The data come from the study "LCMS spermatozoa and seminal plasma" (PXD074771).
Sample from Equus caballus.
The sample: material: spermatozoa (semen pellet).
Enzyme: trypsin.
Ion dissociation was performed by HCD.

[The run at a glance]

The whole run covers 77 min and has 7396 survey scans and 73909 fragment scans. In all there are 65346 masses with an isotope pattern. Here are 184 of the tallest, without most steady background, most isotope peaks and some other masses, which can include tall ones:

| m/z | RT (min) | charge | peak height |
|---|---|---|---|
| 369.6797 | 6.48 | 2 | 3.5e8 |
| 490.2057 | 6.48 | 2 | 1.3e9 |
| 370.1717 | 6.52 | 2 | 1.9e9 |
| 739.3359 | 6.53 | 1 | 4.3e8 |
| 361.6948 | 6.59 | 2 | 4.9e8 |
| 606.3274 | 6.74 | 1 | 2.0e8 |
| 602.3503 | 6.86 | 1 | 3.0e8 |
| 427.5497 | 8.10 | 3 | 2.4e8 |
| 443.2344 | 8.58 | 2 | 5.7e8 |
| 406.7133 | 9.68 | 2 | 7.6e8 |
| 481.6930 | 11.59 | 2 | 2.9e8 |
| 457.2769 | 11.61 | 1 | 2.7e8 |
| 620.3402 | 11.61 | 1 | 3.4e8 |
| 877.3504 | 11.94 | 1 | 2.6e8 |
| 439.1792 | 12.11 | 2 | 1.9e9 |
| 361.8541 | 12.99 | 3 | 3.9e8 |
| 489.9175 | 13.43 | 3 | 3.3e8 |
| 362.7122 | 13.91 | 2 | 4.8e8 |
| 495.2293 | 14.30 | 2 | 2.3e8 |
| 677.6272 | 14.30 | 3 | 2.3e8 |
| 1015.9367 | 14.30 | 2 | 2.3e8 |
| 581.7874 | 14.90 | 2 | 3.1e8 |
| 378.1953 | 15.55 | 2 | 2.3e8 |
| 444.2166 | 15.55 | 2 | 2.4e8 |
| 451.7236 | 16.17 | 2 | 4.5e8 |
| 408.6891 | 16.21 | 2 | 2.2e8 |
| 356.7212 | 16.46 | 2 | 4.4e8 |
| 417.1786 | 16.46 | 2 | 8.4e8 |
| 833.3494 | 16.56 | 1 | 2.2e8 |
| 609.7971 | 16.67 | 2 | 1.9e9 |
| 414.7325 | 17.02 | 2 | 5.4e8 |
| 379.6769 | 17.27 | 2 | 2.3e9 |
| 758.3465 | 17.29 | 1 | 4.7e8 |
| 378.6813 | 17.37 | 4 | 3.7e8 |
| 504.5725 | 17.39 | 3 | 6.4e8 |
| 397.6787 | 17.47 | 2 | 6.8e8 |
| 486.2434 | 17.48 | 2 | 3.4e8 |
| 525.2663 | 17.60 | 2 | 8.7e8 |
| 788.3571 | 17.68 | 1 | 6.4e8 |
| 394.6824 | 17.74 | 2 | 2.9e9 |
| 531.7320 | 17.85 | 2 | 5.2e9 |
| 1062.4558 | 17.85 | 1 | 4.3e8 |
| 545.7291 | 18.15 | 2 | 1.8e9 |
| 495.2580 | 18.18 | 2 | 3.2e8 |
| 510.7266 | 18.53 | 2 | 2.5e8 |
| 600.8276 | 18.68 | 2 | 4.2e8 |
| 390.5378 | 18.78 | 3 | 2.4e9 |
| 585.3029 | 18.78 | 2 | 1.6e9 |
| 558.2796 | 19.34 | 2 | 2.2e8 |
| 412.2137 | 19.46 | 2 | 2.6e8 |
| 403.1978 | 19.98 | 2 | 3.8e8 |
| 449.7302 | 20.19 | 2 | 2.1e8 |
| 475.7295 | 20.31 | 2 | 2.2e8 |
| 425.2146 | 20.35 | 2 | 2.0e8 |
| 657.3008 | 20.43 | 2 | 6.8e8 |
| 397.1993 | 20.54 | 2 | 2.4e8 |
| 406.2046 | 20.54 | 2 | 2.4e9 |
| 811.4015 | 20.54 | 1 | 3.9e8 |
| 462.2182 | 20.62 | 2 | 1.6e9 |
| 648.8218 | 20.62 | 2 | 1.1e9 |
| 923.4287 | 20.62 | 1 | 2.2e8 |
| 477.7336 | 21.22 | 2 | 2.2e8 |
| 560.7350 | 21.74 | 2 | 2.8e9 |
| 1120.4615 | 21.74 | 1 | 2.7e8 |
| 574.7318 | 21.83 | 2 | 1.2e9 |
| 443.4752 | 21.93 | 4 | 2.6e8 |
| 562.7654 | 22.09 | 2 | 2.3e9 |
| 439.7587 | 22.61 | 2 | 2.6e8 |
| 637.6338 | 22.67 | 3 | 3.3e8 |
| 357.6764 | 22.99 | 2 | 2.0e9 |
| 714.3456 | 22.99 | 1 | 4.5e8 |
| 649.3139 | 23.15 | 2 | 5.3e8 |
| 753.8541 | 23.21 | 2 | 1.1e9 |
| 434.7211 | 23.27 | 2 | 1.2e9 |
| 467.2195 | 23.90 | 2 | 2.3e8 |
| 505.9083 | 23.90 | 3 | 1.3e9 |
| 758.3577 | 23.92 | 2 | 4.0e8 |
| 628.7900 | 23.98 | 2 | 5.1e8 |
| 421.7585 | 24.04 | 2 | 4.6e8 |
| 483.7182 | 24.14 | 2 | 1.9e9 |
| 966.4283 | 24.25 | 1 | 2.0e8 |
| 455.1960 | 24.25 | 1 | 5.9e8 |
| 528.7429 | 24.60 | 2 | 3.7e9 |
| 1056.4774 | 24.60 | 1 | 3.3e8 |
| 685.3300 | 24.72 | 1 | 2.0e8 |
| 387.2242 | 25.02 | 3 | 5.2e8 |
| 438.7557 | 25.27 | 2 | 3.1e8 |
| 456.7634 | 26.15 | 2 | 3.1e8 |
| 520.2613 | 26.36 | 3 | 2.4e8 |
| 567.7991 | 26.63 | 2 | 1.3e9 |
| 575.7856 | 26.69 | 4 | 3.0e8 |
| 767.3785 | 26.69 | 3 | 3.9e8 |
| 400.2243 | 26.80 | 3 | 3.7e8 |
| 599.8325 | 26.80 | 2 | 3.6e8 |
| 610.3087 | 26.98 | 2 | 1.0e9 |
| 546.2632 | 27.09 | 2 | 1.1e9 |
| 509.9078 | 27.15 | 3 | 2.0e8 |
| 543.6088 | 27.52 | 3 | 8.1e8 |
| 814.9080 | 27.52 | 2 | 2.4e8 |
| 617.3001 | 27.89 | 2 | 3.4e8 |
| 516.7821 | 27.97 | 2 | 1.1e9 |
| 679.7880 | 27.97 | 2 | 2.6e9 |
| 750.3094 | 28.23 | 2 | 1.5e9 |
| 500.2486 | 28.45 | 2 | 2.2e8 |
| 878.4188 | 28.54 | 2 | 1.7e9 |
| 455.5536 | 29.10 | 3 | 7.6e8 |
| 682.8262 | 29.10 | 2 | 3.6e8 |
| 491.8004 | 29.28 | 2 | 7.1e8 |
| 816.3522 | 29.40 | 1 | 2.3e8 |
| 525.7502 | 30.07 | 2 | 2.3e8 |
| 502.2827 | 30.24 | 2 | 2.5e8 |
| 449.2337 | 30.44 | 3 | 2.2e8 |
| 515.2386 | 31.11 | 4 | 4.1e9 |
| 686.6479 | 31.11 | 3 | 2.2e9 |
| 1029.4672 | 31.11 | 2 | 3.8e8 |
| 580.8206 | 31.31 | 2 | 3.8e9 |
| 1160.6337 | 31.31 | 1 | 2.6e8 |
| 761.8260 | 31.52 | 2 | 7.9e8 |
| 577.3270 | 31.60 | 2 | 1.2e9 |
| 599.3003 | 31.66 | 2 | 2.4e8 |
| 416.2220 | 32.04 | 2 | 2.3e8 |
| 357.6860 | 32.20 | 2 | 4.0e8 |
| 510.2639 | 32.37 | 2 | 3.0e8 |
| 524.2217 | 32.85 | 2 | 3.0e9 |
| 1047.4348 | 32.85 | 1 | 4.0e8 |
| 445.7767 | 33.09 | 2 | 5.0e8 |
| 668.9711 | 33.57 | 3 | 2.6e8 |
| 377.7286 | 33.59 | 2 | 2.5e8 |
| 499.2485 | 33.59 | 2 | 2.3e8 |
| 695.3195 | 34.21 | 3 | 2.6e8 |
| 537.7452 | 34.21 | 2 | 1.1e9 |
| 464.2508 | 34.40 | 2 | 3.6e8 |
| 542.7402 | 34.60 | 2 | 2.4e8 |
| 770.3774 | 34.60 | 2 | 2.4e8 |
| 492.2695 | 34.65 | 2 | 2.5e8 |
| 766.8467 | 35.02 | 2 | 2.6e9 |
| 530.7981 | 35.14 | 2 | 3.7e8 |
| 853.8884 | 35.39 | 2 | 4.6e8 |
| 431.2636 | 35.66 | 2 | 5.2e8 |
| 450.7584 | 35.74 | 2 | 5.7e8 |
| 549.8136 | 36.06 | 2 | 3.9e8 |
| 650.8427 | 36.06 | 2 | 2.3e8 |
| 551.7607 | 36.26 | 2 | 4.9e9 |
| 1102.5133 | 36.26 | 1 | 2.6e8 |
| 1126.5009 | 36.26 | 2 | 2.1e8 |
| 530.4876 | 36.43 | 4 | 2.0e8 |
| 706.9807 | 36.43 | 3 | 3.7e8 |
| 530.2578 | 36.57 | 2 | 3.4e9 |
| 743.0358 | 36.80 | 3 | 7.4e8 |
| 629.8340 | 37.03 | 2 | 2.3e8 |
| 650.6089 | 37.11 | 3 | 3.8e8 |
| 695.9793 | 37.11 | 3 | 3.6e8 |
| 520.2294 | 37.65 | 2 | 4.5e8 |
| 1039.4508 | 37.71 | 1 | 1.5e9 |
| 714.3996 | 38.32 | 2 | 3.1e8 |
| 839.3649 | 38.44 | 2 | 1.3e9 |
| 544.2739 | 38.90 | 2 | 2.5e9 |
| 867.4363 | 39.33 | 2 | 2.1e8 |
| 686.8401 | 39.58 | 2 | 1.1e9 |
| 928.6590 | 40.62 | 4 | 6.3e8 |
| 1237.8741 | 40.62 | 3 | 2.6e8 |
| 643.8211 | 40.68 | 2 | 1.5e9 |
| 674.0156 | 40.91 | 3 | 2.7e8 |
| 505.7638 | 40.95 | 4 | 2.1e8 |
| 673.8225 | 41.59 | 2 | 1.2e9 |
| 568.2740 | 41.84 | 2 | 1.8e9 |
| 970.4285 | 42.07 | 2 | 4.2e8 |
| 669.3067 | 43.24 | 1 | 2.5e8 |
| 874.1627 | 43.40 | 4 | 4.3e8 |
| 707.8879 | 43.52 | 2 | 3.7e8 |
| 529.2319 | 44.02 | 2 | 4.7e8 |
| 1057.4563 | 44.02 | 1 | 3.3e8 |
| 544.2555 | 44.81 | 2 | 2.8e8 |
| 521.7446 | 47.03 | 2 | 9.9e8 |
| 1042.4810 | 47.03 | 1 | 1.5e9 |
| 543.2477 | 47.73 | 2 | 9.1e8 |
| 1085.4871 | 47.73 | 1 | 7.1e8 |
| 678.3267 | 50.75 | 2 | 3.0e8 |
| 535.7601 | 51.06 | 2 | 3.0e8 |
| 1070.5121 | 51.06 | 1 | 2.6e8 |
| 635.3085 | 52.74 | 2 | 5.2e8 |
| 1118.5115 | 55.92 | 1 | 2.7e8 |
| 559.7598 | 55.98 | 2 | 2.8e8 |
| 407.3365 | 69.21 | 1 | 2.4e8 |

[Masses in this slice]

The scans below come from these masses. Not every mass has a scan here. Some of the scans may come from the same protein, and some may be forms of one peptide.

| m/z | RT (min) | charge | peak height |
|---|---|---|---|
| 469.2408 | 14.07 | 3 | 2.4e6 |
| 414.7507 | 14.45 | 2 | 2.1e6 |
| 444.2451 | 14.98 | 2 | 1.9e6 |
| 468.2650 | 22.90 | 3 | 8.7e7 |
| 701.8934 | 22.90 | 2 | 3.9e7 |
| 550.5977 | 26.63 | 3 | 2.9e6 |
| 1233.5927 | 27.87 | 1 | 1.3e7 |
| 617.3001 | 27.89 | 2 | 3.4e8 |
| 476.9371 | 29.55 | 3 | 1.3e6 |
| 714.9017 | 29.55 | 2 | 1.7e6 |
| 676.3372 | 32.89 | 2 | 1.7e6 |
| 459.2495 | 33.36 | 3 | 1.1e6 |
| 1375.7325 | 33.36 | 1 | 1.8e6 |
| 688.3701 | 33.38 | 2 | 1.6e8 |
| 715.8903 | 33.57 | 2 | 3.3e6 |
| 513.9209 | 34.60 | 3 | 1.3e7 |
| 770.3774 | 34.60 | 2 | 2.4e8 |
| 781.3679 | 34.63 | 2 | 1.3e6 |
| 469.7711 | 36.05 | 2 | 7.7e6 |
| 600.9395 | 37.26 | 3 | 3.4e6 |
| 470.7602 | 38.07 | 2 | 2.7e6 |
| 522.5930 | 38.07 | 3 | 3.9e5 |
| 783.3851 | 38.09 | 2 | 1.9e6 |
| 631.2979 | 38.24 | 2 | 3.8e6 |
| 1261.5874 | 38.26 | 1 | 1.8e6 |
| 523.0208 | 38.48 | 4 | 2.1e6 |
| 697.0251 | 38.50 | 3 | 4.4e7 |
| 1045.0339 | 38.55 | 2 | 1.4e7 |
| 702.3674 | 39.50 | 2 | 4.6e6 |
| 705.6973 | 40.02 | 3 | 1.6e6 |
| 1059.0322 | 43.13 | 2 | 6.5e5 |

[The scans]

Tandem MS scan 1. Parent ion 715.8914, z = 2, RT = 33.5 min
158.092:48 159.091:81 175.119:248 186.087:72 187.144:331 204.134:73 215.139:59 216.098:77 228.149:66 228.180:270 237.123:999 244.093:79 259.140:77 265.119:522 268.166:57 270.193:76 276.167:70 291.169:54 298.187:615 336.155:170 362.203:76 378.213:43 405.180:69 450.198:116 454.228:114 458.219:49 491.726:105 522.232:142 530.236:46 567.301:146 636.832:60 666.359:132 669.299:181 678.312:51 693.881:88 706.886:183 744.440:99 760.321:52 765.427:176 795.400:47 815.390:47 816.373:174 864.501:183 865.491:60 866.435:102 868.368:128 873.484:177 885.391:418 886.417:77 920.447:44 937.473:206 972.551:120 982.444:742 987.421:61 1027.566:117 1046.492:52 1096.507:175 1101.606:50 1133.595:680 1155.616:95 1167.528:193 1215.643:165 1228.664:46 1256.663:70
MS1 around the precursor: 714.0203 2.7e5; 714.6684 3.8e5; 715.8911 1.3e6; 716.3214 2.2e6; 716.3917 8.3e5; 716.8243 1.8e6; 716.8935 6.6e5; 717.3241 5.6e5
First choice: [Formyl]-LRPVAAEVYQTR (confidence 80%)
From: Lactotransferrin (LTF, O77811), if the peptide is right
Peak annotations:
- 158.092: y1-NH3
- 175.119: y1
- 259.140: y2-NH3
- 268.166: internal PVA
- 270.193: a2
- 276.167: y2
- 298.187: b2
- 378.213: b3-NH3
- 567.301: y10^2
- 636.832: y11-NH3^2
- 666.359: y5
- 706.886: p-H2O^2
- 765.427: b7
- 795.400: y6
- 864.501: b8
- 866.435: y7
- 920.447: y8-NH3
- 937.473: y8
- 1027.566: b9
- 1133.595: y10
- 1155.616: b10
- 1228.664: a11
- 1256.663: b11

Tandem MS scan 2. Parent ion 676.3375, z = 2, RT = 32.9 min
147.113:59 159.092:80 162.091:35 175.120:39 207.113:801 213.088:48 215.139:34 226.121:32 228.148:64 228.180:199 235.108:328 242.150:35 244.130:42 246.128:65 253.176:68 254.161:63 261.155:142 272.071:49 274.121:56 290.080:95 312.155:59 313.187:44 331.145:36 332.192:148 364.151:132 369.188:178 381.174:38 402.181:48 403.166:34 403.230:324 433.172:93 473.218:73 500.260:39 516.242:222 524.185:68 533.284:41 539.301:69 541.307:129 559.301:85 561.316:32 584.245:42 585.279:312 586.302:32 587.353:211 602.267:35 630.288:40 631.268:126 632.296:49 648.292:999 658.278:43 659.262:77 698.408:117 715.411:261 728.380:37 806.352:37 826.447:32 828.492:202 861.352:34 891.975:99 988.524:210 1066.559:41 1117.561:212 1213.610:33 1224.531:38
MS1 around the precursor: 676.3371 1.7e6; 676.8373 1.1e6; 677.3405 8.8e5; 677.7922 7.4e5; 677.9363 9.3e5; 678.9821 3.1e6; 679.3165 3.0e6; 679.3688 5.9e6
First choice: SFEC[Carbamidomethyl]IQAIAANK (confidence 99%)
From: Lactotransferrin (LTF, O77811)
Peak annotations:
- 147.113: y1
- 207.113: a2
- 235.108: b2
- 242.150: internal IQ
- 244.130: y2-NH3
- 246.128: internal C[Carbamidomethyl]I-CO
- 261.155: y2
- 272.071: internal EC[Carbamidomethyl]-H2O
- 274.121: internal C[Carbamidomethyl]I
- 290.080: internal EC[Carbamidomethyl]
- 313.187: internal IQA
- 332.192: y3
- 364.151: b3
- 402.181: internal C[Carbamidomethyl]IQ
- 403.166: internal EC[Carbamidomethyl]I
- 403.230: y4
- 473.218: internal C[Carbamidomethyl]IQA
- 524.185: b4
- 587.353: y6
- 715.411: y7
- 828.492: y8
- 988.524: y9
- 1117.561: y10

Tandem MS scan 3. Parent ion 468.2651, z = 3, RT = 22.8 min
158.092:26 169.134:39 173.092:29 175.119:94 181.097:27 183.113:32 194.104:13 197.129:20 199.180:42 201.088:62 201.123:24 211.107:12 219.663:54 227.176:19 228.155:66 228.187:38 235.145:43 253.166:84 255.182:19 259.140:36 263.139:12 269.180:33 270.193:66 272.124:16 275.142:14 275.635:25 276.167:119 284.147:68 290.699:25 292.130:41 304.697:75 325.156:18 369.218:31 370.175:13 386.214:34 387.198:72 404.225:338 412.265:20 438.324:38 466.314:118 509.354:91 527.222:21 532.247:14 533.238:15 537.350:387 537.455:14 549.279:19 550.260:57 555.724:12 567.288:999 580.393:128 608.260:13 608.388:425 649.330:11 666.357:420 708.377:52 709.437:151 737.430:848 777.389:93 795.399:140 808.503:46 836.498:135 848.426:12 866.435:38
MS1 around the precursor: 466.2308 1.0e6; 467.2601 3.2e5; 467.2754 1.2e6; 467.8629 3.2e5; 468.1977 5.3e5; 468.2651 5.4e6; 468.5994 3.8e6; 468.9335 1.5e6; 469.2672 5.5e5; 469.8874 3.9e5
First choice: LRPVAAEVYQTR (confidence 99%)
From: Lactotransferrin (LTF, O77811)
Peak annotations:
- 158.092: y1-NH3
- 169.134: internal PV-CO
- 173.092: internal AE-CO
- 175.119: y1
- 194.104: y3-NH3^2
- 197.129: internal PV
- 201.088: internal AE
- 235.145: internal VY-CO
- 253.166: b2-NH3
- 259.140: y2-NH3
- 263.139: internal VY
- 269.180: b5^2
- 270.193: b2
- 272.124: internal AAE
- 275.142: y4-H2O^2
- 275.635: y4-NH3^2
- 276.167: y2
- 284.147: y4^2
- 292.130: internal YQ
- 304.697: b6^2
- 369.218: b7^2
- 386.214: y3-H2O
- 387.198: y3-NH3
- 404.225: y3
- 466.314: b4
- 509.354: a5
- 537.350: b5
- 549.279: y4-H2O
- 550.260: y4-NH3
- 567.288: y4
- 580.393: a6
- 608.388: b6
- 649.330: y5-NH3
- 666.357: y5
- 709.437: a7
- 737.430: b7
- 777.389: y6-H2O
- 795.399: y6
- 808.503: a8
- 836.498: b8
- 848.426: y7-H2O
- 866.435: y7

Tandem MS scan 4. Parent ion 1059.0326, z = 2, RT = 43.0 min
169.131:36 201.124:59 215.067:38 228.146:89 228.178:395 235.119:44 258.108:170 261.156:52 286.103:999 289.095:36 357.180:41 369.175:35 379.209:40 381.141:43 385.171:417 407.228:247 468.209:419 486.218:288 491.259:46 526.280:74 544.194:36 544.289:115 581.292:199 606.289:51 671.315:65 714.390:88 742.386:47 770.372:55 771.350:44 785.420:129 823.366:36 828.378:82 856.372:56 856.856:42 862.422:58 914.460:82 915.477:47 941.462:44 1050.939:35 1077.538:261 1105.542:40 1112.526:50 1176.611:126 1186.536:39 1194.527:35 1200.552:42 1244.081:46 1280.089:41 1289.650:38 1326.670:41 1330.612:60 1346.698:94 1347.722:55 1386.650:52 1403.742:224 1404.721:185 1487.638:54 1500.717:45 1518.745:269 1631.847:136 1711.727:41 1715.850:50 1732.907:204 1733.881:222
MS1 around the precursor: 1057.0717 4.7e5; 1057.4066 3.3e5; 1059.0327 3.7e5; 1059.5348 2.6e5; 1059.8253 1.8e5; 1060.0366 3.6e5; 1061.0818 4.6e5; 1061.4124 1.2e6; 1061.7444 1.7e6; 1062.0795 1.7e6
First choice: [Formyl]-ADAVTLDGGLVYEAGLHPYK (confidence 90%)
From: Lactotransferrin (LTF, O77811)
Peak annotations:
- 201.124: internal VT
- 215.067: b2
- 235.119: internal HP
- 258.108: a3
- 286.103: b3
- 357.180: a4
- 379.209: internal AGLH
- 385.171: b4
- 407.228: y3
- 468.209: b5-H2O
- 486.218: b5
- 526.280: y4-H2O
- 544.289: y4
- 581.292: b6-H2O
- 714.390: y6
- 771.350: b8
- 785.420: y7
- 828.378: b9
- 914.460: y8
- 941.462: b10
- 1077.538: y9
- 1176.611: y10
- 1346.698: y12
- 1403.742: y13
- 1518.745: y14
- 1631.847: y15
- 1715.850: y16-NH3
- 1732.907: y16

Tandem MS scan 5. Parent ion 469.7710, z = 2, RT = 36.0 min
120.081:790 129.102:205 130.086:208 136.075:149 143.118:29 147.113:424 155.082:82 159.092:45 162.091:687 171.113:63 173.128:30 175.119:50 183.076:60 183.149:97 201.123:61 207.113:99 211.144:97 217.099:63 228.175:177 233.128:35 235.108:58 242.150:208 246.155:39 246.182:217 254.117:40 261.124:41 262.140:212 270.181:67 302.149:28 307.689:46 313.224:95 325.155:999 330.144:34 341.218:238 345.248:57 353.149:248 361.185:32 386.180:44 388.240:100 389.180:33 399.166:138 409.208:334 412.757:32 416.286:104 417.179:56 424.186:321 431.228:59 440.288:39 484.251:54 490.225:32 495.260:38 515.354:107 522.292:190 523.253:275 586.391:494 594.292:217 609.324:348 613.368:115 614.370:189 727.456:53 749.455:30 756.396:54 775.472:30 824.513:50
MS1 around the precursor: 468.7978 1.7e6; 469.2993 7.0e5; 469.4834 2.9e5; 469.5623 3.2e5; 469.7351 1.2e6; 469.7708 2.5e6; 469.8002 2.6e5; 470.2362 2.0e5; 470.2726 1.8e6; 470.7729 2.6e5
First choice: [Delta:H(2)C(2)]-YYAVAVVK (confidence 85%)
From: Lactotransferrin (LTF, O77811) (or a close relative)
Peak annotations:
- 129.102: y1-H2O
- 130.086: y1-NH3
- 136.075: imm(Y)
- 143.118: internal AV-CO
- 147.113: y1
- 162.091: a1
- 171.113: internal AV
- 207.113: internal YA-CO
- 235.108: internal YA
- 242.150: internal AVA
- 246.182: y2
- 270.181: internal VAV
- 325.155: a2
- 341.218: internal AVAV
- 345.248: y3
- 353.149: b2
- 416.286: y4
- 424.186: b3
- 495.260: a4
- 515.354: y5
- 523.253: b4
- 586.391: y6
- 594.292: b5
- 749.455: y7

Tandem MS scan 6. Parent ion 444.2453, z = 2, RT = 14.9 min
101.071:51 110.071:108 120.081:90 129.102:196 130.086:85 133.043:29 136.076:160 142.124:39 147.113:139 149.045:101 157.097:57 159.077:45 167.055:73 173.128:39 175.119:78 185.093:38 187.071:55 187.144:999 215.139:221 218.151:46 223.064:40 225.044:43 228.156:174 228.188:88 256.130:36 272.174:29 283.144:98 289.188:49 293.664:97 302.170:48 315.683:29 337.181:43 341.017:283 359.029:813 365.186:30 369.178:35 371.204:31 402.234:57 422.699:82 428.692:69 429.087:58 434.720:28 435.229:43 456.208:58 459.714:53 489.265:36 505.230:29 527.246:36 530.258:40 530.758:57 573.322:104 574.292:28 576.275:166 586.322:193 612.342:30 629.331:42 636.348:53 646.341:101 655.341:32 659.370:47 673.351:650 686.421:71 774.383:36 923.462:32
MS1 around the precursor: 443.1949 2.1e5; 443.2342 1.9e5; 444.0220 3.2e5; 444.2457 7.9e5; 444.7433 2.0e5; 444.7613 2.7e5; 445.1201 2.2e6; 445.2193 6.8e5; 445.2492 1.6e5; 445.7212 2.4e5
First choice: TISPAEAAK (confidence 99%)
From: Lactotransferrin (LTF, O77811)
Peak annotations:
- 129.102: y1-H2O
- 130.086: y1-NH3
- 147.113: y1
- 187.144: a2
- 215.139: b2
- 218.151: y2
- 256.130: internal SPA
- 289.188: y3
- 293.664: y6^2
- 302.170: b3
- 337.181: y7^2
- 369.178: internal PAEA
- 489.265: y5
- 586.322: y6
- 655.341: y7-H2O
- 673.351: y7

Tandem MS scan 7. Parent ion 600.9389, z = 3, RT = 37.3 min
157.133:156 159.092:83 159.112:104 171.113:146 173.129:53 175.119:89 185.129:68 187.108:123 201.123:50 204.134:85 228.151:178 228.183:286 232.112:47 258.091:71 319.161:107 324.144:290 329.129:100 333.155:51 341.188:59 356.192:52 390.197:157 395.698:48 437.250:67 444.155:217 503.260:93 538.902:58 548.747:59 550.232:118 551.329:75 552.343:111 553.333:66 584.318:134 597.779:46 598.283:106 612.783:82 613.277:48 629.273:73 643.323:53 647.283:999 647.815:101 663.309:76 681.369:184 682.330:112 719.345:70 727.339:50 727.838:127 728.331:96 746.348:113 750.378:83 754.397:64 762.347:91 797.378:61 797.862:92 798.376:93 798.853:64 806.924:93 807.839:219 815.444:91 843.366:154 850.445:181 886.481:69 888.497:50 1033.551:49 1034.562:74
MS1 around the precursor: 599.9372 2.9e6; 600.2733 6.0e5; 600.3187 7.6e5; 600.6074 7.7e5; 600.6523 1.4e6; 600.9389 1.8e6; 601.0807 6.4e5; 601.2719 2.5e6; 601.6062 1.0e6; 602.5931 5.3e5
First choice: AVANFFSASC[Carbamidomethyl]VPC[Carbamidomethyl]ADGK (confidence 99%)
From: Lactotransferrin (LTF, O77811)
Peak annotations:
- 171.113: b2
- 187.108: y2-NH3
- 204.134: y2
- 319.161: y3
- 324.144: y6^2
- 329.129: internal PC[Carbamidomethyl]A
- 333.155: internal ANF
- 356.192: b4
- 390.197: y4
- 444.155: internal PC[Carbamidomethyl]AD
- 503.260: b5
- 550.232: y5
- 629.273: y6-H2O
- 647.283: y6
- 719.345: b7-H2O
- 728.331: y7-H2O
- 746.348: y7

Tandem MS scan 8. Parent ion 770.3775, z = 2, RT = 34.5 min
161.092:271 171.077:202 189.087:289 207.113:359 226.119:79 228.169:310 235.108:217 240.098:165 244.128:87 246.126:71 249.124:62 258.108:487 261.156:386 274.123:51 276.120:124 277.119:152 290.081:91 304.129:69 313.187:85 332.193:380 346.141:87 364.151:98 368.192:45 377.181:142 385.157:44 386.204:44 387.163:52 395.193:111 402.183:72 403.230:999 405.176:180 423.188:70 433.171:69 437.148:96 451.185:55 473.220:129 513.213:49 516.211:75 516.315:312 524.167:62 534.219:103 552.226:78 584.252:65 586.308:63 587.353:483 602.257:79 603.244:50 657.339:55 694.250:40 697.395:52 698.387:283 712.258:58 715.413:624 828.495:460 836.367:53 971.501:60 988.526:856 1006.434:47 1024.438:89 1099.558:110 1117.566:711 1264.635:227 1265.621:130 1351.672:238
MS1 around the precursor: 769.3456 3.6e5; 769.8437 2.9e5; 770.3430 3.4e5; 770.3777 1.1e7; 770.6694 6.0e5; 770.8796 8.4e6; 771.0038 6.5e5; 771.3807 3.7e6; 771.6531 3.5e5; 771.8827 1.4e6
Against scan 2, this peptide measures about 188.08 Da heavier. Recurring here: scan 2's y2, y3, y4, y6, y7, y8, y9 and y10. Shifted by that mass: that scan's b2 to 423.188 (b4 here), b3 to 552.226 (b5 here), b4 to 712.258 (b6 here).
First choice: TSSFEC[Carbamidomethyl]IQAIAANK (confidence 99%)
From: Lactotransferrin (LTF, O77811)
Peak annotations:
- 161.092: a2
- 171.077: b2-H2O
- 189.087: b2
- 207.113: internal SF-CO
- 235.108: internal SF
- 244.128: y2-NH3
- 246.126: internal C[Carbamidomethyl]I-CO
- 249.124: internal FE-CO
- 258.108: b3-H2O
- 261.156: y2
- 274.123: internal C[Carbamidomethyl]I
- 276.120: b3
- 277.119: internal FE
- 290.081: internal EC[Carbamidomethyl]
- 313.187: internal IQA
- 332.193: y3
- 346.141: internal SFE-H2O
- 364.151: internal SFE
- 386.204: y4-NH3
- 395.193: a4
- 402.183: internal C[Carbamidomethyl]IQ
- 403.230: y4
- 405.176: b4-H2O
- 423.188: b4
- 437.148: internal FEC[Carbamidomethyl]
- 451.185: internal SSFE
- 473.220: internal C[Carbamidomethyl]IQA
- 516.315: y5
- 534.219: b5-H2O
- 552.226: b5
- 587.353: y6
- 694.250: b6-H2O
- 698.387: y7-NH3
- 712.258: b6
- 715.413: y7
- 828.495: y8
- 971.501: y9-NH3
- 988.526: y9
- 1006.434: b9-H2O
- 1024.438: b9
- 1099.558: y10-H2O
- 1117.566: y10
- 1264.635: y11
- 1351.672: y12

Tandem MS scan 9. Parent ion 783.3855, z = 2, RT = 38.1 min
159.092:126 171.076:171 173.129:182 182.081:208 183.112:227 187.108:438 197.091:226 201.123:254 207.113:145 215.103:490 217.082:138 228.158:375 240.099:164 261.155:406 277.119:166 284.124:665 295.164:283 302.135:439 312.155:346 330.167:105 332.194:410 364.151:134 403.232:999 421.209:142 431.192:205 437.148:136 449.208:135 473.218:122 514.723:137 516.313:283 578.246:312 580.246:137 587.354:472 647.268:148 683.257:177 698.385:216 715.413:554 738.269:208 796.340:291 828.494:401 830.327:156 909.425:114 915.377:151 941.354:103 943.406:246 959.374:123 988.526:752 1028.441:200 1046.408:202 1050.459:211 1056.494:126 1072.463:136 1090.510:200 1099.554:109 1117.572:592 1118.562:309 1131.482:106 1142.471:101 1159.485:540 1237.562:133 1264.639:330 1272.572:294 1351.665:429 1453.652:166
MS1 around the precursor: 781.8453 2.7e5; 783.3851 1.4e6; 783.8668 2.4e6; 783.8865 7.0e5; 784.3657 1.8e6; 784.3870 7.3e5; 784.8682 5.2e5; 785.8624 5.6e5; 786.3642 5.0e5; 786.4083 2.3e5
Relative to scan 8, this peptide measures about 26.02 Da heavier. Recurring here: scan 8's y5, y6, y7, y8, y9, y10, y11 and y12. Shifted by that mass: that scan's b2 to 215.103, b3 to 302.135, b4 to 449.208, b5 to 578.246, b6 to 738.269.
First choice: [Delta:H(2)C(2)]-TSSFEC[Carbamidomethyl]IQAIAANK (confidence 85%)
From: Lactotransferrin (LTF, O77811)
Peak annotations:
- 187.108: a2
- 197.091: b2-H2O
- 215.103: b2
- 261.155: y2
- 277.119: internal FE
- 284.124: b3-H2O
- 302.135: b3
- 332.194: y3
- 364.151: internal SFE
- 403.232: y4
- 421.209: a4
- 431.192: b4-H2O
- 437.148: internal FEC[Carbamidomethyl]
- 449.208: b4
- 473.218: internal C[Carbamidomethyl]IQA
- 516.313: y5
- 578.246: b5
- 587.354: y6
- 698.385: y7-NH3
- 715.413: y7
- 738.269: b6
- 828.494: y8
- 988.526: y9
- 1050.459: b9
- 1099.554: y10-H2O
- 1117.572: y10
- 1264.639: y11
- 1351.665: y12

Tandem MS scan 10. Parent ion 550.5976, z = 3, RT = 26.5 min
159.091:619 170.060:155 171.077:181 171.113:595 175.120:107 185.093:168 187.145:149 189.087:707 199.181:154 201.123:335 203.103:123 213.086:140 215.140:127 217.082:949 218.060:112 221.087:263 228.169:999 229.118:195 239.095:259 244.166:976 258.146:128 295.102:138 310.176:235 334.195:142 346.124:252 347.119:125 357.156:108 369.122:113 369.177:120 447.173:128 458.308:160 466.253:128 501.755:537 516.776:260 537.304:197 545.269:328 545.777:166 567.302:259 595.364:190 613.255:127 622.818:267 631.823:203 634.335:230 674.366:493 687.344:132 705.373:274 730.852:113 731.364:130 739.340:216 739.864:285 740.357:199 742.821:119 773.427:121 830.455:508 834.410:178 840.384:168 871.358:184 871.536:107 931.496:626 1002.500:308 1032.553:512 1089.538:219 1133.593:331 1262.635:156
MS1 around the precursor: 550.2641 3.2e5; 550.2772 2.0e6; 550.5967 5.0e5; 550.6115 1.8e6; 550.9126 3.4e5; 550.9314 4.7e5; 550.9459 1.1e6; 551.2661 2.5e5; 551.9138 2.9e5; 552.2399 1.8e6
First choice: WC[Carbamidomethyl]TISPAEAAK[Carbamidomethyl]C[Carbamidomethyl]AK (confidence 35%)
From: Lactotransferrin (LTF, O77811), if the peptide is right
Peak annotations:
- 159.091: imm(W)
- 201.123: y2-NH3
- 347.119: b2
- 501.755: y9^2
- 545.269: y10^2
- 634.335: y5
- 705.373: y6
- 834.410: y7
- 1002.500: y9
- 1089.538: y10

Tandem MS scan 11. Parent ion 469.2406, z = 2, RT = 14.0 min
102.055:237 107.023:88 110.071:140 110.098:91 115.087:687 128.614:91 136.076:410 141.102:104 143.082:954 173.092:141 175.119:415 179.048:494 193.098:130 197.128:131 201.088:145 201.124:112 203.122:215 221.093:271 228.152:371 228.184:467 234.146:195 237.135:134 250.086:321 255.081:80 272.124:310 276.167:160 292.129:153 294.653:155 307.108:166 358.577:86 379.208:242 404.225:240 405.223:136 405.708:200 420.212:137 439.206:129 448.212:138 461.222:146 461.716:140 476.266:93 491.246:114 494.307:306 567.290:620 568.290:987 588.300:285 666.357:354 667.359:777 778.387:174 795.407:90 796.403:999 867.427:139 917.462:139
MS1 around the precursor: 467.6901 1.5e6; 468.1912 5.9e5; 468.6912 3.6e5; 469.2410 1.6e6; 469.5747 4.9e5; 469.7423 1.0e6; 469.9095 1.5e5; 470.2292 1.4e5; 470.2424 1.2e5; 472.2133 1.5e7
Compared with scan 3, this peptide measures about 465.31 Da lighter. Recurring here: scan 3's y1, y2, y3, y4 and y5. Moved by the same mass: that scan's b6 to 143.082 (b2 here), b7 to 272.124 (b3 here).
First choice: AAEVYQTR (confidence 99%)
From: Lactotransferrin (LTF, O77811)
Peak annotations:
- 102.055: imm(E)
- 115.087: a2
- 136.076: imm(Y)
- 143.082: b2
- 175.119: y1
- 272.124: b3
- 276.167: y2
- 404.225: y3
- 567.290: y4
- 666.357: y5

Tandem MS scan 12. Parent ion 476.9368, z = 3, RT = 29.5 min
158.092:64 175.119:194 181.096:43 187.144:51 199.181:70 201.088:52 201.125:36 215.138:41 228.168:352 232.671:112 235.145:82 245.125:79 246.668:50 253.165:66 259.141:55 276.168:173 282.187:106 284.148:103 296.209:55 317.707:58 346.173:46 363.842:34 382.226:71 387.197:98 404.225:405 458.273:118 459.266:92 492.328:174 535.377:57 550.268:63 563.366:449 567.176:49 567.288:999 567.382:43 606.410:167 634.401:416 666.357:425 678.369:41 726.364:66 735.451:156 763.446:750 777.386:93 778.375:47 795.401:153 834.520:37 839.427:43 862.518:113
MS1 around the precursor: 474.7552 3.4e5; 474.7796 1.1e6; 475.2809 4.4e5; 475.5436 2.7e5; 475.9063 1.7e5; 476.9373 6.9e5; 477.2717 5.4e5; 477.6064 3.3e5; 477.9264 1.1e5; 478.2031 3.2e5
Relative to scan 3, this peptide measures about 26.02 Da heavier. Recurring here: scan 3's y1, y2, y3, y4, y4^2, y5 and y6. Shifted by that mass, divided by the ion's charge: scan 3's b2 to 296.209, b4 to 492.328, b5 to 563.366, b5^2 to 282.187, b6 to 634.401.
First choice: [Delta:H(2)C(2)]-LRPVAAEVYQTR (confidence 80%)
From: Lactotransferrin (LTF, O77811), if the peptide is right
Peak annotations:
- 158.092: y1-NH3
- 175.119: y1
- 201.088: internal AE
- 246.668: b4^2
- 259.141: y2-NH3
- 276.168: y2
- 282.187: b5^2
- 284.148: y4^2
- 296.209: b2
- 317.707: b6^2
- 382.226: b7^2
- 387.197: y3-NH3
- 404.225: y3
- 492.328: b4
- 550.268: y4-NH3
- 563.366: b5
- 567.288: y4
- 606.410: a6
- 634.401: b6
- 666.357: y5
- 735.451: a7
- 763.446: b7
- 777.386: y6-H2O
- 778.375: y6-NH3
- 795.401: y6
- 834.520: a8
- 862.518: b8

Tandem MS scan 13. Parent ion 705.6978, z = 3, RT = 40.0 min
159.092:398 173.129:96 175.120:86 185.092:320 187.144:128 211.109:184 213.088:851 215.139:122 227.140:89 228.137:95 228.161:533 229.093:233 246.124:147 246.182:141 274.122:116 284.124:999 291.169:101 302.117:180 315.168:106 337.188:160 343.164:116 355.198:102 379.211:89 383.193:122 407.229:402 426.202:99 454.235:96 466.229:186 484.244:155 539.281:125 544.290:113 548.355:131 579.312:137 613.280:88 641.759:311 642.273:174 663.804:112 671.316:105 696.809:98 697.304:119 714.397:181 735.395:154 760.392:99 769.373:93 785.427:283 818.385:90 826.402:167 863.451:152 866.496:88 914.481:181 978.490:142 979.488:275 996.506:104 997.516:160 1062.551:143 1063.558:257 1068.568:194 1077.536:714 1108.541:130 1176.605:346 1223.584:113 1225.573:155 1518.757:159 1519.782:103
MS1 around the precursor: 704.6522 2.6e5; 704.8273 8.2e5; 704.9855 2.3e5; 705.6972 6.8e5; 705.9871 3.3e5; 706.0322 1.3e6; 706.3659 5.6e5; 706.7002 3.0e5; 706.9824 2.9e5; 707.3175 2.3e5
Against scan 4, this peptide measures about 1.98 Da lighter. Shared peaks include scan 4's y3, y4, y6, y7, y8, y9, y10 and y14. Shifted by that mass: scan 4's b2 to 213.088, b3 to 284.124, b4 to 383.193, b5 to 484.244, b8 to 769.373.
First choice: [Delta:H(2)C(2)]-ADAVTLDGGLVYEAGLHPYK (confidence 90%)
From: Lactotransferrin (LTF, O77811)
Peak annotations:
- 185.092: a2
- 187.144: internal TL-CO
- 213.088: b2
- 215.139: internal TL
- 228.137: internal GGL
- 284.124: b3
- 343.164: internal LDGG
- 355.198: a4
- 379.211: internal AGLH
- 383.193: b4
- 407.229: y3
- 466.229: b5-H2O
- 484.244: b5
- 544.290: y4
- 579.312: b6-H2O
- 714.397: y6
- 769.373: b8
- 785.427: y7
- 826.402: b9
- 914.481: y8
- 1077.536: y9
- 1176.605: y10
- 1518.757: y14

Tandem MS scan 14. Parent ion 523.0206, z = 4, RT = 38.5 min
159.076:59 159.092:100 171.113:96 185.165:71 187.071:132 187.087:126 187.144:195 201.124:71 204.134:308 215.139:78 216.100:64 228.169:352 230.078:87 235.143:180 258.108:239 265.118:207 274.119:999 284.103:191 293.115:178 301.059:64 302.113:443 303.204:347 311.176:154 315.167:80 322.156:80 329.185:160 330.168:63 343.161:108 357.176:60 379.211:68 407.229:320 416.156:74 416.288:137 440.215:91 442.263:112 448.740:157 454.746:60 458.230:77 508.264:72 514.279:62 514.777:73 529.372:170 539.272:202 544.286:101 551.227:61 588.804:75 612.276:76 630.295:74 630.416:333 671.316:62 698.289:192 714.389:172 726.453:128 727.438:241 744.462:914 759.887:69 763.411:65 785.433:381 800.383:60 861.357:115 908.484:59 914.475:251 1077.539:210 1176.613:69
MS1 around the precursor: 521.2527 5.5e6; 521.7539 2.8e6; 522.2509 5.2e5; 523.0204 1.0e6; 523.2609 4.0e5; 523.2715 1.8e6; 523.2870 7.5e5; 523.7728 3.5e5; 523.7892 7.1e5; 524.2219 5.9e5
Compared with scan 13, this peptide measures about 26.02 Da lighter. Recurring here: scan 13's y3, y4, y6, y7, y8, y9 and y10. Shifted by that mass: that scan's b2 to 187.071, b3 to 258.108, b4 to 357.176, b5 to 458.230, b9 to 800.383.
First choice: ADAVTLDGGLVYEAGLHPYK (confidence 99%)
From: Lactotransferrin (LTF, O77811)
Peak annotations:
- 159.076: a2
- 187.071: b2
- 230.078: internal DGG
- 258.108: b3
- 329.185: y5^2
- 330.168: internal TLD
- 343.161: internal LDGG
- 357.176: b4
- 379.211: internal AGLH
- 407.229: y3
- 440.215: b5-H2O
- 448.740: y8-H2O^2
- 458.230: b5
- 539.272: y9^2
- 544.286: y4
- 588.804: y10^2
- 714.389: y6
- 759.887: y14^2
- 785.433: y7
- 800.383: b9
- 914.475: y8
- 1077.539: y9
- 1176.613: y10
Probably mixed in: DWNTLIVGK/2 at m/z 523.29, with y2 204.134, b2 302.113, y3 303.204, b3 416.156, y4 416.288, y5 529.372, y6 630.416, y7 744.462

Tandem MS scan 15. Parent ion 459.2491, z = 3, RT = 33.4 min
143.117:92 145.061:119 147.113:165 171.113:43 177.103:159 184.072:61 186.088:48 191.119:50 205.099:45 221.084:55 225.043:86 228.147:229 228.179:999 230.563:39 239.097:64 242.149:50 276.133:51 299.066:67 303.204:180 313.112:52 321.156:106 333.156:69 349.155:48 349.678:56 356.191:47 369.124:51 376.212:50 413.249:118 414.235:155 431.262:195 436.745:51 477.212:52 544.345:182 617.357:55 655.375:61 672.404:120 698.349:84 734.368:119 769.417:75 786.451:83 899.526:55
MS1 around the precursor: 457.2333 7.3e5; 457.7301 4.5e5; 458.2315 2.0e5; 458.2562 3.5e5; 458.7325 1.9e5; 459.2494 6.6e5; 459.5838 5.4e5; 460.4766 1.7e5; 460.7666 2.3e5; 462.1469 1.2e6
First choice: GSGFQLNQLQGVK (confidence 99%)
From: Lactotransferrin (LTF, O77811)
Peak annotations:
- 145.061: b2
- 147.113: y1
- 184.072: b3-H2O
- 303.204: y3
- 321.156: a4
- 333.156: internal GFQ
- 349.155: b4
- 356.191: internal QLN
- 413.249: y4-H2O
- 414.235: y4-NH3
- 431.262: y4
- 477.212: b5
- 544.345: y5
- 655.375: y6-NH3
- 672.404: y6
- 769.417: y7-NH3
- 786.451: y7
- 899.526: y8

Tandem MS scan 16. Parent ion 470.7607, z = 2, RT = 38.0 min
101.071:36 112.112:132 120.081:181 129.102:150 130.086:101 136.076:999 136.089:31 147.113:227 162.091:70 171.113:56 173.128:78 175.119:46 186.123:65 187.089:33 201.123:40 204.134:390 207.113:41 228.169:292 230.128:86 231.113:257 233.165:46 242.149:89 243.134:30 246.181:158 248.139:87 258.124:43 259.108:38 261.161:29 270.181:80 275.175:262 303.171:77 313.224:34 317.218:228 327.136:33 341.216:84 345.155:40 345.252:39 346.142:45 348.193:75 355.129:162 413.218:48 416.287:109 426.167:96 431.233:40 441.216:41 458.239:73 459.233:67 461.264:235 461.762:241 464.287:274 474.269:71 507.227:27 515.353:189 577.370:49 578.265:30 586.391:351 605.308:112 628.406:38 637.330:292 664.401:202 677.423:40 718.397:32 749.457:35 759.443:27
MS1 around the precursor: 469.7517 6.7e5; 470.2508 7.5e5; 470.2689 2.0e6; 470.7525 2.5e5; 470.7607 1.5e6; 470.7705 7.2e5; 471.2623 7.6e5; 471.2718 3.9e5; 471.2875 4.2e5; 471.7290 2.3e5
Against scan 5, this peptide measures about 1.98 Da heavier. Recurring here: that scan's y1, y2, y3, y4, y5, y6 and y7. Shifted by that mass: scan 5's b2 to 355.129, b3 to 426.167.
First choice: [Formyl]-YYAVAVVK (confidence 80%)
From: Lactotransferrin (LTF, O77811) (or a close relative), if the peptide is right
Peak annotations:
- 129.102: y1-H2O
- 130.086: y1-NH3
- 136.076: imm(Y)
- 147.113: y1
- 228.169: y2-H2O
- 242.149: internal AVA
- 246.181: y2
- 270.181: internal VAV
- 327.136: a2
- 341.216: internal AVAV
- 345.252: y3
- 355.129: b2
- 416.287: y4
- 426.167: b3
- 507.227: b4-H2O
- 515.353: y5
- 578.265: b5-H2O
- 586.391: y6
- 749.457: y7

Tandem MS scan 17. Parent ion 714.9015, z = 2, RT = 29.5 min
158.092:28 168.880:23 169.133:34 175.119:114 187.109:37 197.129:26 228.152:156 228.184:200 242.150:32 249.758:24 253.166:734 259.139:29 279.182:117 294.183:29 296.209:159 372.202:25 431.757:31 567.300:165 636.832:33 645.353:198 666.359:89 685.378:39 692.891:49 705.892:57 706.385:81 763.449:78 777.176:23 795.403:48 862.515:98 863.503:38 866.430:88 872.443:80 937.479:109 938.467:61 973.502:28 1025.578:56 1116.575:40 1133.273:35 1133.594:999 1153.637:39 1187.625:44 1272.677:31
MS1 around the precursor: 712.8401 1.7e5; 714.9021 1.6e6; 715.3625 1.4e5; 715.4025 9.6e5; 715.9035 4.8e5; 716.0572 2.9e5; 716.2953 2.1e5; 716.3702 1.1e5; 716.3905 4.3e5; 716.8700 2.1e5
Against scan 3, this peptide measures about 26.01 Da heavier. The peaks in common include scan 3's y1, y5, y6 and y7. Shifted by that mass: scan 3's b2 to 296.209, b7 to 763.449, b8 to 862.515.
First choice: [Delta:H(2)C(2)]-LRPVAAEVYQTR (confidence 85%)
From: Lactotransferrin (LTF, O77811)
Peak annotations:
- 158.092: y1-NH3
- 169.133: internal PV-CO
- 175.119: y1
- 197.129: internal PV
- 242.150: internal VAA
- 259.139: y2-NH3
- 279.182: b2-NH3
- 296.209: b2
- 431.757: b8^2
- 567.300: y10^2
- 636.832: y11-NH3^2
- 645.353: y11^2
- 666.359: y5
- 705.892: p-H2O^2
- 706.385: p-NH3^2
- 763.449: b7
- 795.403: y6
- 862.515: b8
- 866.430: y7
- 937.479: y8
- 1025.578: b9
- 1116.575: y10-NH3
- 1133.594: y10
- 1153.637: b10
- 1272.677: y11-NH3

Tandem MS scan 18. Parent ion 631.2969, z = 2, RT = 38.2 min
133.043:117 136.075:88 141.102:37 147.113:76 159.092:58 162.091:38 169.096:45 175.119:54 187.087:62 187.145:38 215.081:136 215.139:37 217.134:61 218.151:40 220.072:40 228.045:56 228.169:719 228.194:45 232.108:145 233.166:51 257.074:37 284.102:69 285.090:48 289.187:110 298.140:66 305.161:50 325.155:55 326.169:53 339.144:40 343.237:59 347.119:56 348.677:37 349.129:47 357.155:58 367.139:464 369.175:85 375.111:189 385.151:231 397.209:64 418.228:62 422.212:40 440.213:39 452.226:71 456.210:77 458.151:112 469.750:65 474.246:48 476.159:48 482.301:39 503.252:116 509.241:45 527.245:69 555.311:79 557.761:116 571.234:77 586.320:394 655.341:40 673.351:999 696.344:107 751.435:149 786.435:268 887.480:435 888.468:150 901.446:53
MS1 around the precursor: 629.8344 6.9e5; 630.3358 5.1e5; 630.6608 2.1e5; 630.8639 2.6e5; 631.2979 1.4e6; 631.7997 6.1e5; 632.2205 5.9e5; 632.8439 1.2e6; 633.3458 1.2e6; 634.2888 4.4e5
Compared with scan 6, the neutral mass is about 374.10 Da heavier. Recurring here: scan 6's y1, y2, y3, y6 and y7.
First choice: [Formyl]-WC[Carbamidomethyl]TISPAEAAK (confidence 90%)
From: Lactotransferrin (LTF, O77811)
Peak annotations:
- 133.043: imm(C(cam))
- 141.102: internal PA-CO
- 147.113: y1
- 159.092: imm(W)
- 169.096: internal PA
- 187.087: a1
- 187.145: internal TI-CO
- 215.081: b1
- 215.139: internal TI
- 218.151: y2
- 289.187: y3
- 298.140: internal PAE
- 347.119: a2
- 369.175: internal PAEA
- 375.111: b2
- 418.228: y4
- 440.213: internal PAEAA
- 458.151: b3-H2O
- 476.159: b3
- 571.234: b4-H2O
- 586.320: y6
- 655.341: y7-H2O
- 673.351: y7
- 786.435: y8
- 887.480: y9

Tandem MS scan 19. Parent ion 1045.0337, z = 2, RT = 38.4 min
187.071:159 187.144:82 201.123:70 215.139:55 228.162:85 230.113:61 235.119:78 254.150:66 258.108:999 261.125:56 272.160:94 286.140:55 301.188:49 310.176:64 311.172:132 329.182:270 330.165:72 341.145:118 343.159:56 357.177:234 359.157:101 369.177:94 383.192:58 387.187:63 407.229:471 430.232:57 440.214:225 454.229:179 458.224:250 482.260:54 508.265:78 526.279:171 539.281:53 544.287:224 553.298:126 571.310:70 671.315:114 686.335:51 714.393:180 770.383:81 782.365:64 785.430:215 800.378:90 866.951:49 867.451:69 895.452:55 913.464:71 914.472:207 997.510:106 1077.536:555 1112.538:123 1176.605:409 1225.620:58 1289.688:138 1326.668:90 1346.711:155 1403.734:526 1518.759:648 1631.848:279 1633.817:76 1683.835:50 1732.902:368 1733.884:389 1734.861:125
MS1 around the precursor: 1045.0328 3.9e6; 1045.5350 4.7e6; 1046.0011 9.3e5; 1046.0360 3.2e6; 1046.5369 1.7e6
The same neutral mass as scan 14, at another charge and at about the same time. Shared peaks include that scan's b9, y3, y4, y6, y7, y8, y9 and y10.
First choice: ADAVTLDGGLVYEAGLHPYK (confidence 99%)
From: Lactotransferrin (LTF, O77811)
Peak annotations:
- 187.071: b2
- 187.144: internal TL-CO
- 201.123: internal VT
- 215.139: internal TL
- 230.113: a3
- 235.119: internal HP
- 254.150: internal AVT-H2O
- 258.108: b3
- 261.125: internal PY
- 272.160: internal AVT
- 286.140: internal DAV
- 310.176: y2
- 329.182: a4
- 330.165: internal TLD
- 343.159: internal LDGG
- 357.177: b4
- 387.187: internal DAVT
- 407.229: y3
- 430.232: a5
- 440.214: b5-H2O
- 458.224: b5
- 526.279: y4-H2O
- 544.287: y4
- 553.298: b6-H2O
- 571.310: b6
- 686.335: b7
- 714.393: y6
- 782.365: b9-H2O
- 785.430: y7
- 800.378: b9
- 866.951: y16^2
- 867.451: y16^2+i
- 895.452: b10-H2O
- 913.464: b10
- 914.472: y8
- 1077.536: y9
- 1176.605: y10
- 1289.688: y11
- 1346.711: y12
- 1403.734: y13
- 1518.759: y14
- 1631.848: y15
- 1732.902: y16

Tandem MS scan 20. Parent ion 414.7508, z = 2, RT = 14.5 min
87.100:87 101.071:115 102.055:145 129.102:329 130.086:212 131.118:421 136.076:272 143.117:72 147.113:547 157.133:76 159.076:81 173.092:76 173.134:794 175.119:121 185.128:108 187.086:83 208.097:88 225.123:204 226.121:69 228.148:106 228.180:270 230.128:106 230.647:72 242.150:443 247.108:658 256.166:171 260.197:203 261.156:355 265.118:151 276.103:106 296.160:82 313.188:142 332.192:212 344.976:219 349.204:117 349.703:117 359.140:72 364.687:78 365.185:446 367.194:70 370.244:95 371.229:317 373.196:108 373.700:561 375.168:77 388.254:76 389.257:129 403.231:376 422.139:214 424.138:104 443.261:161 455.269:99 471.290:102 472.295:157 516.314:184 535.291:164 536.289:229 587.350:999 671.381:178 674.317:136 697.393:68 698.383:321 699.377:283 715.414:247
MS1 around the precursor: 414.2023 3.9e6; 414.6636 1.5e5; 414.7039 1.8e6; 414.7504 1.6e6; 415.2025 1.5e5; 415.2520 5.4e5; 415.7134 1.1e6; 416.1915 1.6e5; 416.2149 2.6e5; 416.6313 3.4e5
Relative to scan 2, this peptide measures about 523.17 Da lighter. Recurring here: that scan's y1, y2, y3, y4, y6 and y7.
First choice: IQAIAANK (confidence 99%)
From: Lactotransferrin (LTF, O77811)
Peak annotations:
- 101.071: imm(Q)
- 129.102: y1-H2O
- 130.086: y1-NH3
- 147.113: y1
- 225.123: b2-NH3
- 242.150: b2
- 256.166: internal AIA
- 261.156: y2
- 296.160: b3-NH3
- 313.188: b3
- 332.192: y3
- 403.231: y4
- 516.314: y5
- 587.350: y6
- 698.383: y7-NH3
- 715.414: y7

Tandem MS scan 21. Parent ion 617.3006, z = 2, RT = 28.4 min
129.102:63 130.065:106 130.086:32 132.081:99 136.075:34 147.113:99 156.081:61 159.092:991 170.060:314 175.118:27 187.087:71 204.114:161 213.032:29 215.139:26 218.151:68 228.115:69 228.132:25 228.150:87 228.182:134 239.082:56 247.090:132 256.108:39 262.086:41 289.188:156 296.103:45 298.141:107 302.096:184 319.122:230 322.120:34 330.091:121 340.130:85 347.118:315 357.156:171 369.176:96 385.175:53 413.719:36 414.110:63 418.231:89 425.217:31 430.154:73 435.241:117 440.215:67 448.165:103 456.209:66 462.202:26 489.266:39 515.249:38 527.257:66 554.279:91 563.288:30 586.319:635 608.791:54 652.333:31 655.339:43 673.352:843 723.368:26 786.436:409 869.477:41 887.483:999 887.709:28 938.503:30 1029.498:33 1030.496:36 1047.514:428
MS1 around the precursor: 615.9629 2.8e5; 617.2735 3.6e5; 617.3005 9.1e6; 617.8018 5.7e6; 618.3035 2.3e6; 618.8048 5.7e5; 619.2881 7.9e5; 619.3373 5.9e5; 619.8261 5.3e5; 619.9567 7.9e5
Compared with scan 18, the neutral mass is about 27.99 Da lighter. The peaks in common include scan 18's y1, y2, y3, y4, y6, y7, y8 and y9. Moved by the same mass: scan 18's b2 to 347.118, b3 to 448.165.
First choice: WC[Carbamidomethyl]TISPAEAAK (confidence 99%)
From: Lactotransferrin (LTF, O77811)
Peak annotations:
- 129.102: y1-H2O
- 130.086: y1-NH3
- 147.113: y1
- 159.092: imm(W)
- 215.139: internal TI
- 218.151: y2
- 262.086: internal C[Carbamidomethyl]T
- 289.188: y3
- 298.141: internal PAE
- 319.122: a2
- 347.118: b2
- 369.176: internal PAEA
- 385.175: internal SPAE
- 418.231: y4
- 430.154: b3-H2O
- 435.241: y9-H2O^2
- 440.215: internal PAEAA
- 448.165: b3
- 462.202: internal C[Carbamidomethyl]TIS
- 489.266: y5
- 586.319: y6
- 608.791: p-NH3^2
- 655.339: y7-H2O
- 673.352: y7
- 786.436: y8
- 869.477: y9-H2O
- 887.483: y9
- 1029.498: y10-H2O
- 1030.496: y10-NH3
- 1047.514: y10

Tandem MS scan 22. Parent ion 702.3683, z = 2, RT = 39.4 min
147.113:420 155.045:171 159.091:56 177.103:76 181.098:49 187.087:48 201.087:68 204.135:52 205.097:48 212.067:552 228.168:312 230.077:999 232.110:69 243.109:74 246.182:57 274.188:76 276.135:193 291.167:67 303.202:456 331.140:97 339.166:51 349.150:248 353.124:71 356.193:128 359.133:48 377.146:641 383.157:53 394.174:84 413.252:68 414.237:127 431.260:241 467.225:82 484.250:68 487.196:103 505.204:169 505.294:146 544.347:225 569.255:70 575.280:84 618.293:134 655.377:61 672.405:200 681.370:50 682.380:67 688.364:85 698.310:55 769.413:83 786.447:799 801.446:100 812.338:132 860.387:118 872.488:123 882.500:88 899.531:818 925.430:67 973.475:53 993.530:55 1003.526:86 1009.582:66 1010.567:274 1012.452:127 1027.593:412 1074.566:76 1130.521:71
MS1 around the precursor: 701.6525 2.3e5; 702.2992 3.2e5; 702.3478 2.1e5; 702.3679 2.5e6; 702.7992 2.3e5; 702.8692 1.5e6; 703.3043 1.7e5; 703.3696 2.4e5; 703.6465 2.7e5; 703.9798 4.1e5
Against scan 15, the neutral mass is about 28.00 Da heavier. Shared peaks include scan 15's y1, y3, y4, y5, y6, y7 and y8. Moved by the same mass: that scan's b4 to 377.146, b5 to 505.204.
First choice: [Formyl]-GSGFQLNQLQGVK (confidence 85%)
From: Lactotransferrin (LTF, O77811)
Peak annotations:
- 147.113: y1
- 155.045: b2-H2O
- 177.103: internal GF-CO
- 205.097: internal GF
- 212.067: b3-H2O
- 228.168: y2-H2O
- 230.077: b3
- 243.109: internal NQ
- 246.182: y2
- 276.135: internal FQ
- 303.202: y3
- 349.150: a4
- 356.193: internal QLN
- 359.133: b4-H2O
- 377.146: b4
- 413.252: y4-H2O
- 414.237: y4-NH3
- 431.260: y4
- 484.250: internal QLNQ
- 487.196: b5-H2O
- 505.204: b5
- 544.347: y5
- 618.293: b6
- 655.377: y6-NH3
- 672.405: y6
- 769.413: y7-NH3
- 786.447: y7
- 860.387: b8
- 882.500: y8-NH3
- 899.531: y8
- 973.475: b9
- 1010.567: y9-NH3
- 1027.593: y9

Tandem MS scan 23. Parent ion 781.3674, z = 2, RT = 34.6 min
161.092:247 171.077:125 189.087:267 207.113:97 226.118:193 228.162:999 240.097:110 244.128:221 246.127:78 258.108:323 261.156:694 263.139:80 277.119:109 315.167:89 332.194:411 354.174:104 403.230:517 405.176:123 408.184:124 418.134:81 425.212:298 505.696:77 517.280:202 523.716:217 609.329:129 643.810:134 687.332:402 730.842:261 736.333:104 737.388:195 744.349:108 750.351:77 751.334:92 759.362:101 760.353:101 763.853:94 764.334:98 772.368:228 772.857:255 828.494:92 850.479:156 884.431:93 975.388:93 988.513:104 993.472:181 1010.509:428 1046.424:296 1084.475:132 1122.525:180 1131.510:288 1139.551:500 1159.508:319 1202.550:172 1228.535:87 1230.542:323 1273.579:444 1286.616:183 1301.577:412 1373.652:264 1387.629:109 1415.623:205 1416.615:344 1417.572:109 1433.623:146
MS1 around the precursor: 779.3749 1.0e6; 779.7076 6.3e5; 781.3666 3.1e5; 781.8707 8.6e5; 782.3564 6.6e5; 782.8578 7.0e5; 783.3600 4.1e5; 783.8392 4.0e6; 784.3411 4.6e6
First choice: none found

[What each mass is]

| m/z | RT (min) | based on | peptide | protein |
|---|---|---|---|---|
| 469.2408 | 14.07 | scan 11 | AAEVYQTR | LTF |
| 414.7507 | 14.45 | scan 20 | IQAIAANK | LTF |
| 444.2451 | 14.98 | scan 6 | TISPAEAAK | LTF |
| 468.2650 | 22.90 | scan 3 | LRPVAAEVYQTR | LTF |
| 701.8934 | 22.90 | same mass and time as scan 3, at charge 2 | LRPVAAEVYQTR | LTF |
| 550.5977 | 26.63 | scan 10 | WC[Carbamidomethyl]TISPAEAAK[Carbamidomethyl]C[Carbamidomethyl]AK (only a guess) | LTF, if the peptide is right |
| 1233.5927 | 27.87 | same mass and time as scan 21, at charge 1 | WC[Carbamidomethyl]TISPAEAAK | LTF |
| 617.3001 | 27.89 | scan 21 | WC[Carbamidomethyl]TISPAEAAK | LTF |
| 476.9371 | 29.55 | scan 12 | [Delta:H(2)C(2)]-LRPVAAEVYQTR (uncertain) | LTF, if the peptide is right |
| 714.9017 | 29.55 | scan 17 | [Delta:H(2)C(2)]-LRPVAAEVYQTR | LTF |
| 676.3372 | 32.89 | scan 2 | SFEC[Carbamidomethyl]IQAIAANK | LTF |
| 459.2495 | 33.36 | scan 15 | GSGFQLNQLQGVK | LTF |
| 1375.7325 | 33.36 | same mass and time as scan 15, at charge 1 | GSGFQLNQLQGVK | LTF |
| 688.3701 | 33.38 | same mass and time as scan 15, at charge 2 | GSGFQLNQLQGVK | LTF |
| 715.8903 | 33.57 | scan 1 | [Formyl]-LRPVAAEVYQTR (uncertain) | LTF, if the peptide is right |
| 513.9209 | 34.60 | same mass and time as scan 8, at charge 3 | TSSFEC[Carbamidomethyl]IQAIAANK | LTF |
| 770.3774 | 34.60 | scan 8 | TSSFEC[Carbamidomethyl]IQAIAANK | LTF |
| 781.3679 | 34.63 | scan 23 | not assigned | - |
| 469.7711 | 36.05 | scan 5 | [Delta:H(2)C(2)]-YYAVAVVK | LTF (or a close relative) |
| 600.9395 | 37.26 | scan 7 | AVANFFSASC[Carbamidomethyl]VPC[Carbamidomethyl]ADGK | LTF |
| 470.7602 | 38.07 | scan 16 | [Formyl]-YYAVAVVK (uncertain) | LTF (or a close relative), if the peptide is right |
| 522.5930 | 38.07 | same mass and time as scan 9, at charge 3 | [Delta:H(2)C(2)]-TSSFEC[Carbamidomethyl]IQAIAANK | LTF |
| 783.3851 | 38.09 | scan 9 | [Delta:H(2)C(2)]-TSSFEC[Carbamidomethyl]IQAIAANK | LTF |
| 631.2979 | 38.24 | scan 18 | [Formyl]-WC[Carbamidomethyl]TISPAEAAK | LTF |
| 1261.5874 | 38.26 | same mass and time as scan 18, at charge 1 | [Formyl]-WC[Carbamidomethyl]TISPAEAAK | LTF |
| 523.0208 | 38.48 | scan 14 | ADAVTLDGGLVYEAGLHPYK | LTF |
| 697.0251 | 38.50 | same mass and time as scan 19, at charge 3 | ADAVTLDGGLVYEAGLHPYK | LTF |
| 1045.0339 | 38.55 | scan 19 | ADAVTLDGGLVYEAGLHPYK | LTF |
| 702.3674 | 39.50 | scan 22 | [Formyl]-GSGFQLNQLQGVK | LTF |
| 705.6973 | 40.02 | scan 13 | [Delta:H(2)C(2)]-ADAVTLDGGLVYEAGLHPYK | LTF |
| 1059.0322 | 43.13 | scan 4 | [Formyl]-ADAVTLDGGLVYEAGLHPYK | LTF |

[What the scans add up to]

- Scans 2, 3, 4, 5, 6, 7, 8, 9, 11, 13, 14, 15, 17, 18, 19, 20, 21 and 22: 11 peptides of Lactotransferrin (LTF, O77811). These scans cover residues 14-24, 46-91, 98-105, 107-119 and 154-170 of its 695 residues. 1 of the peptides could also come from a close relative. Scans 1, 10, 12 and 16 may belong here too.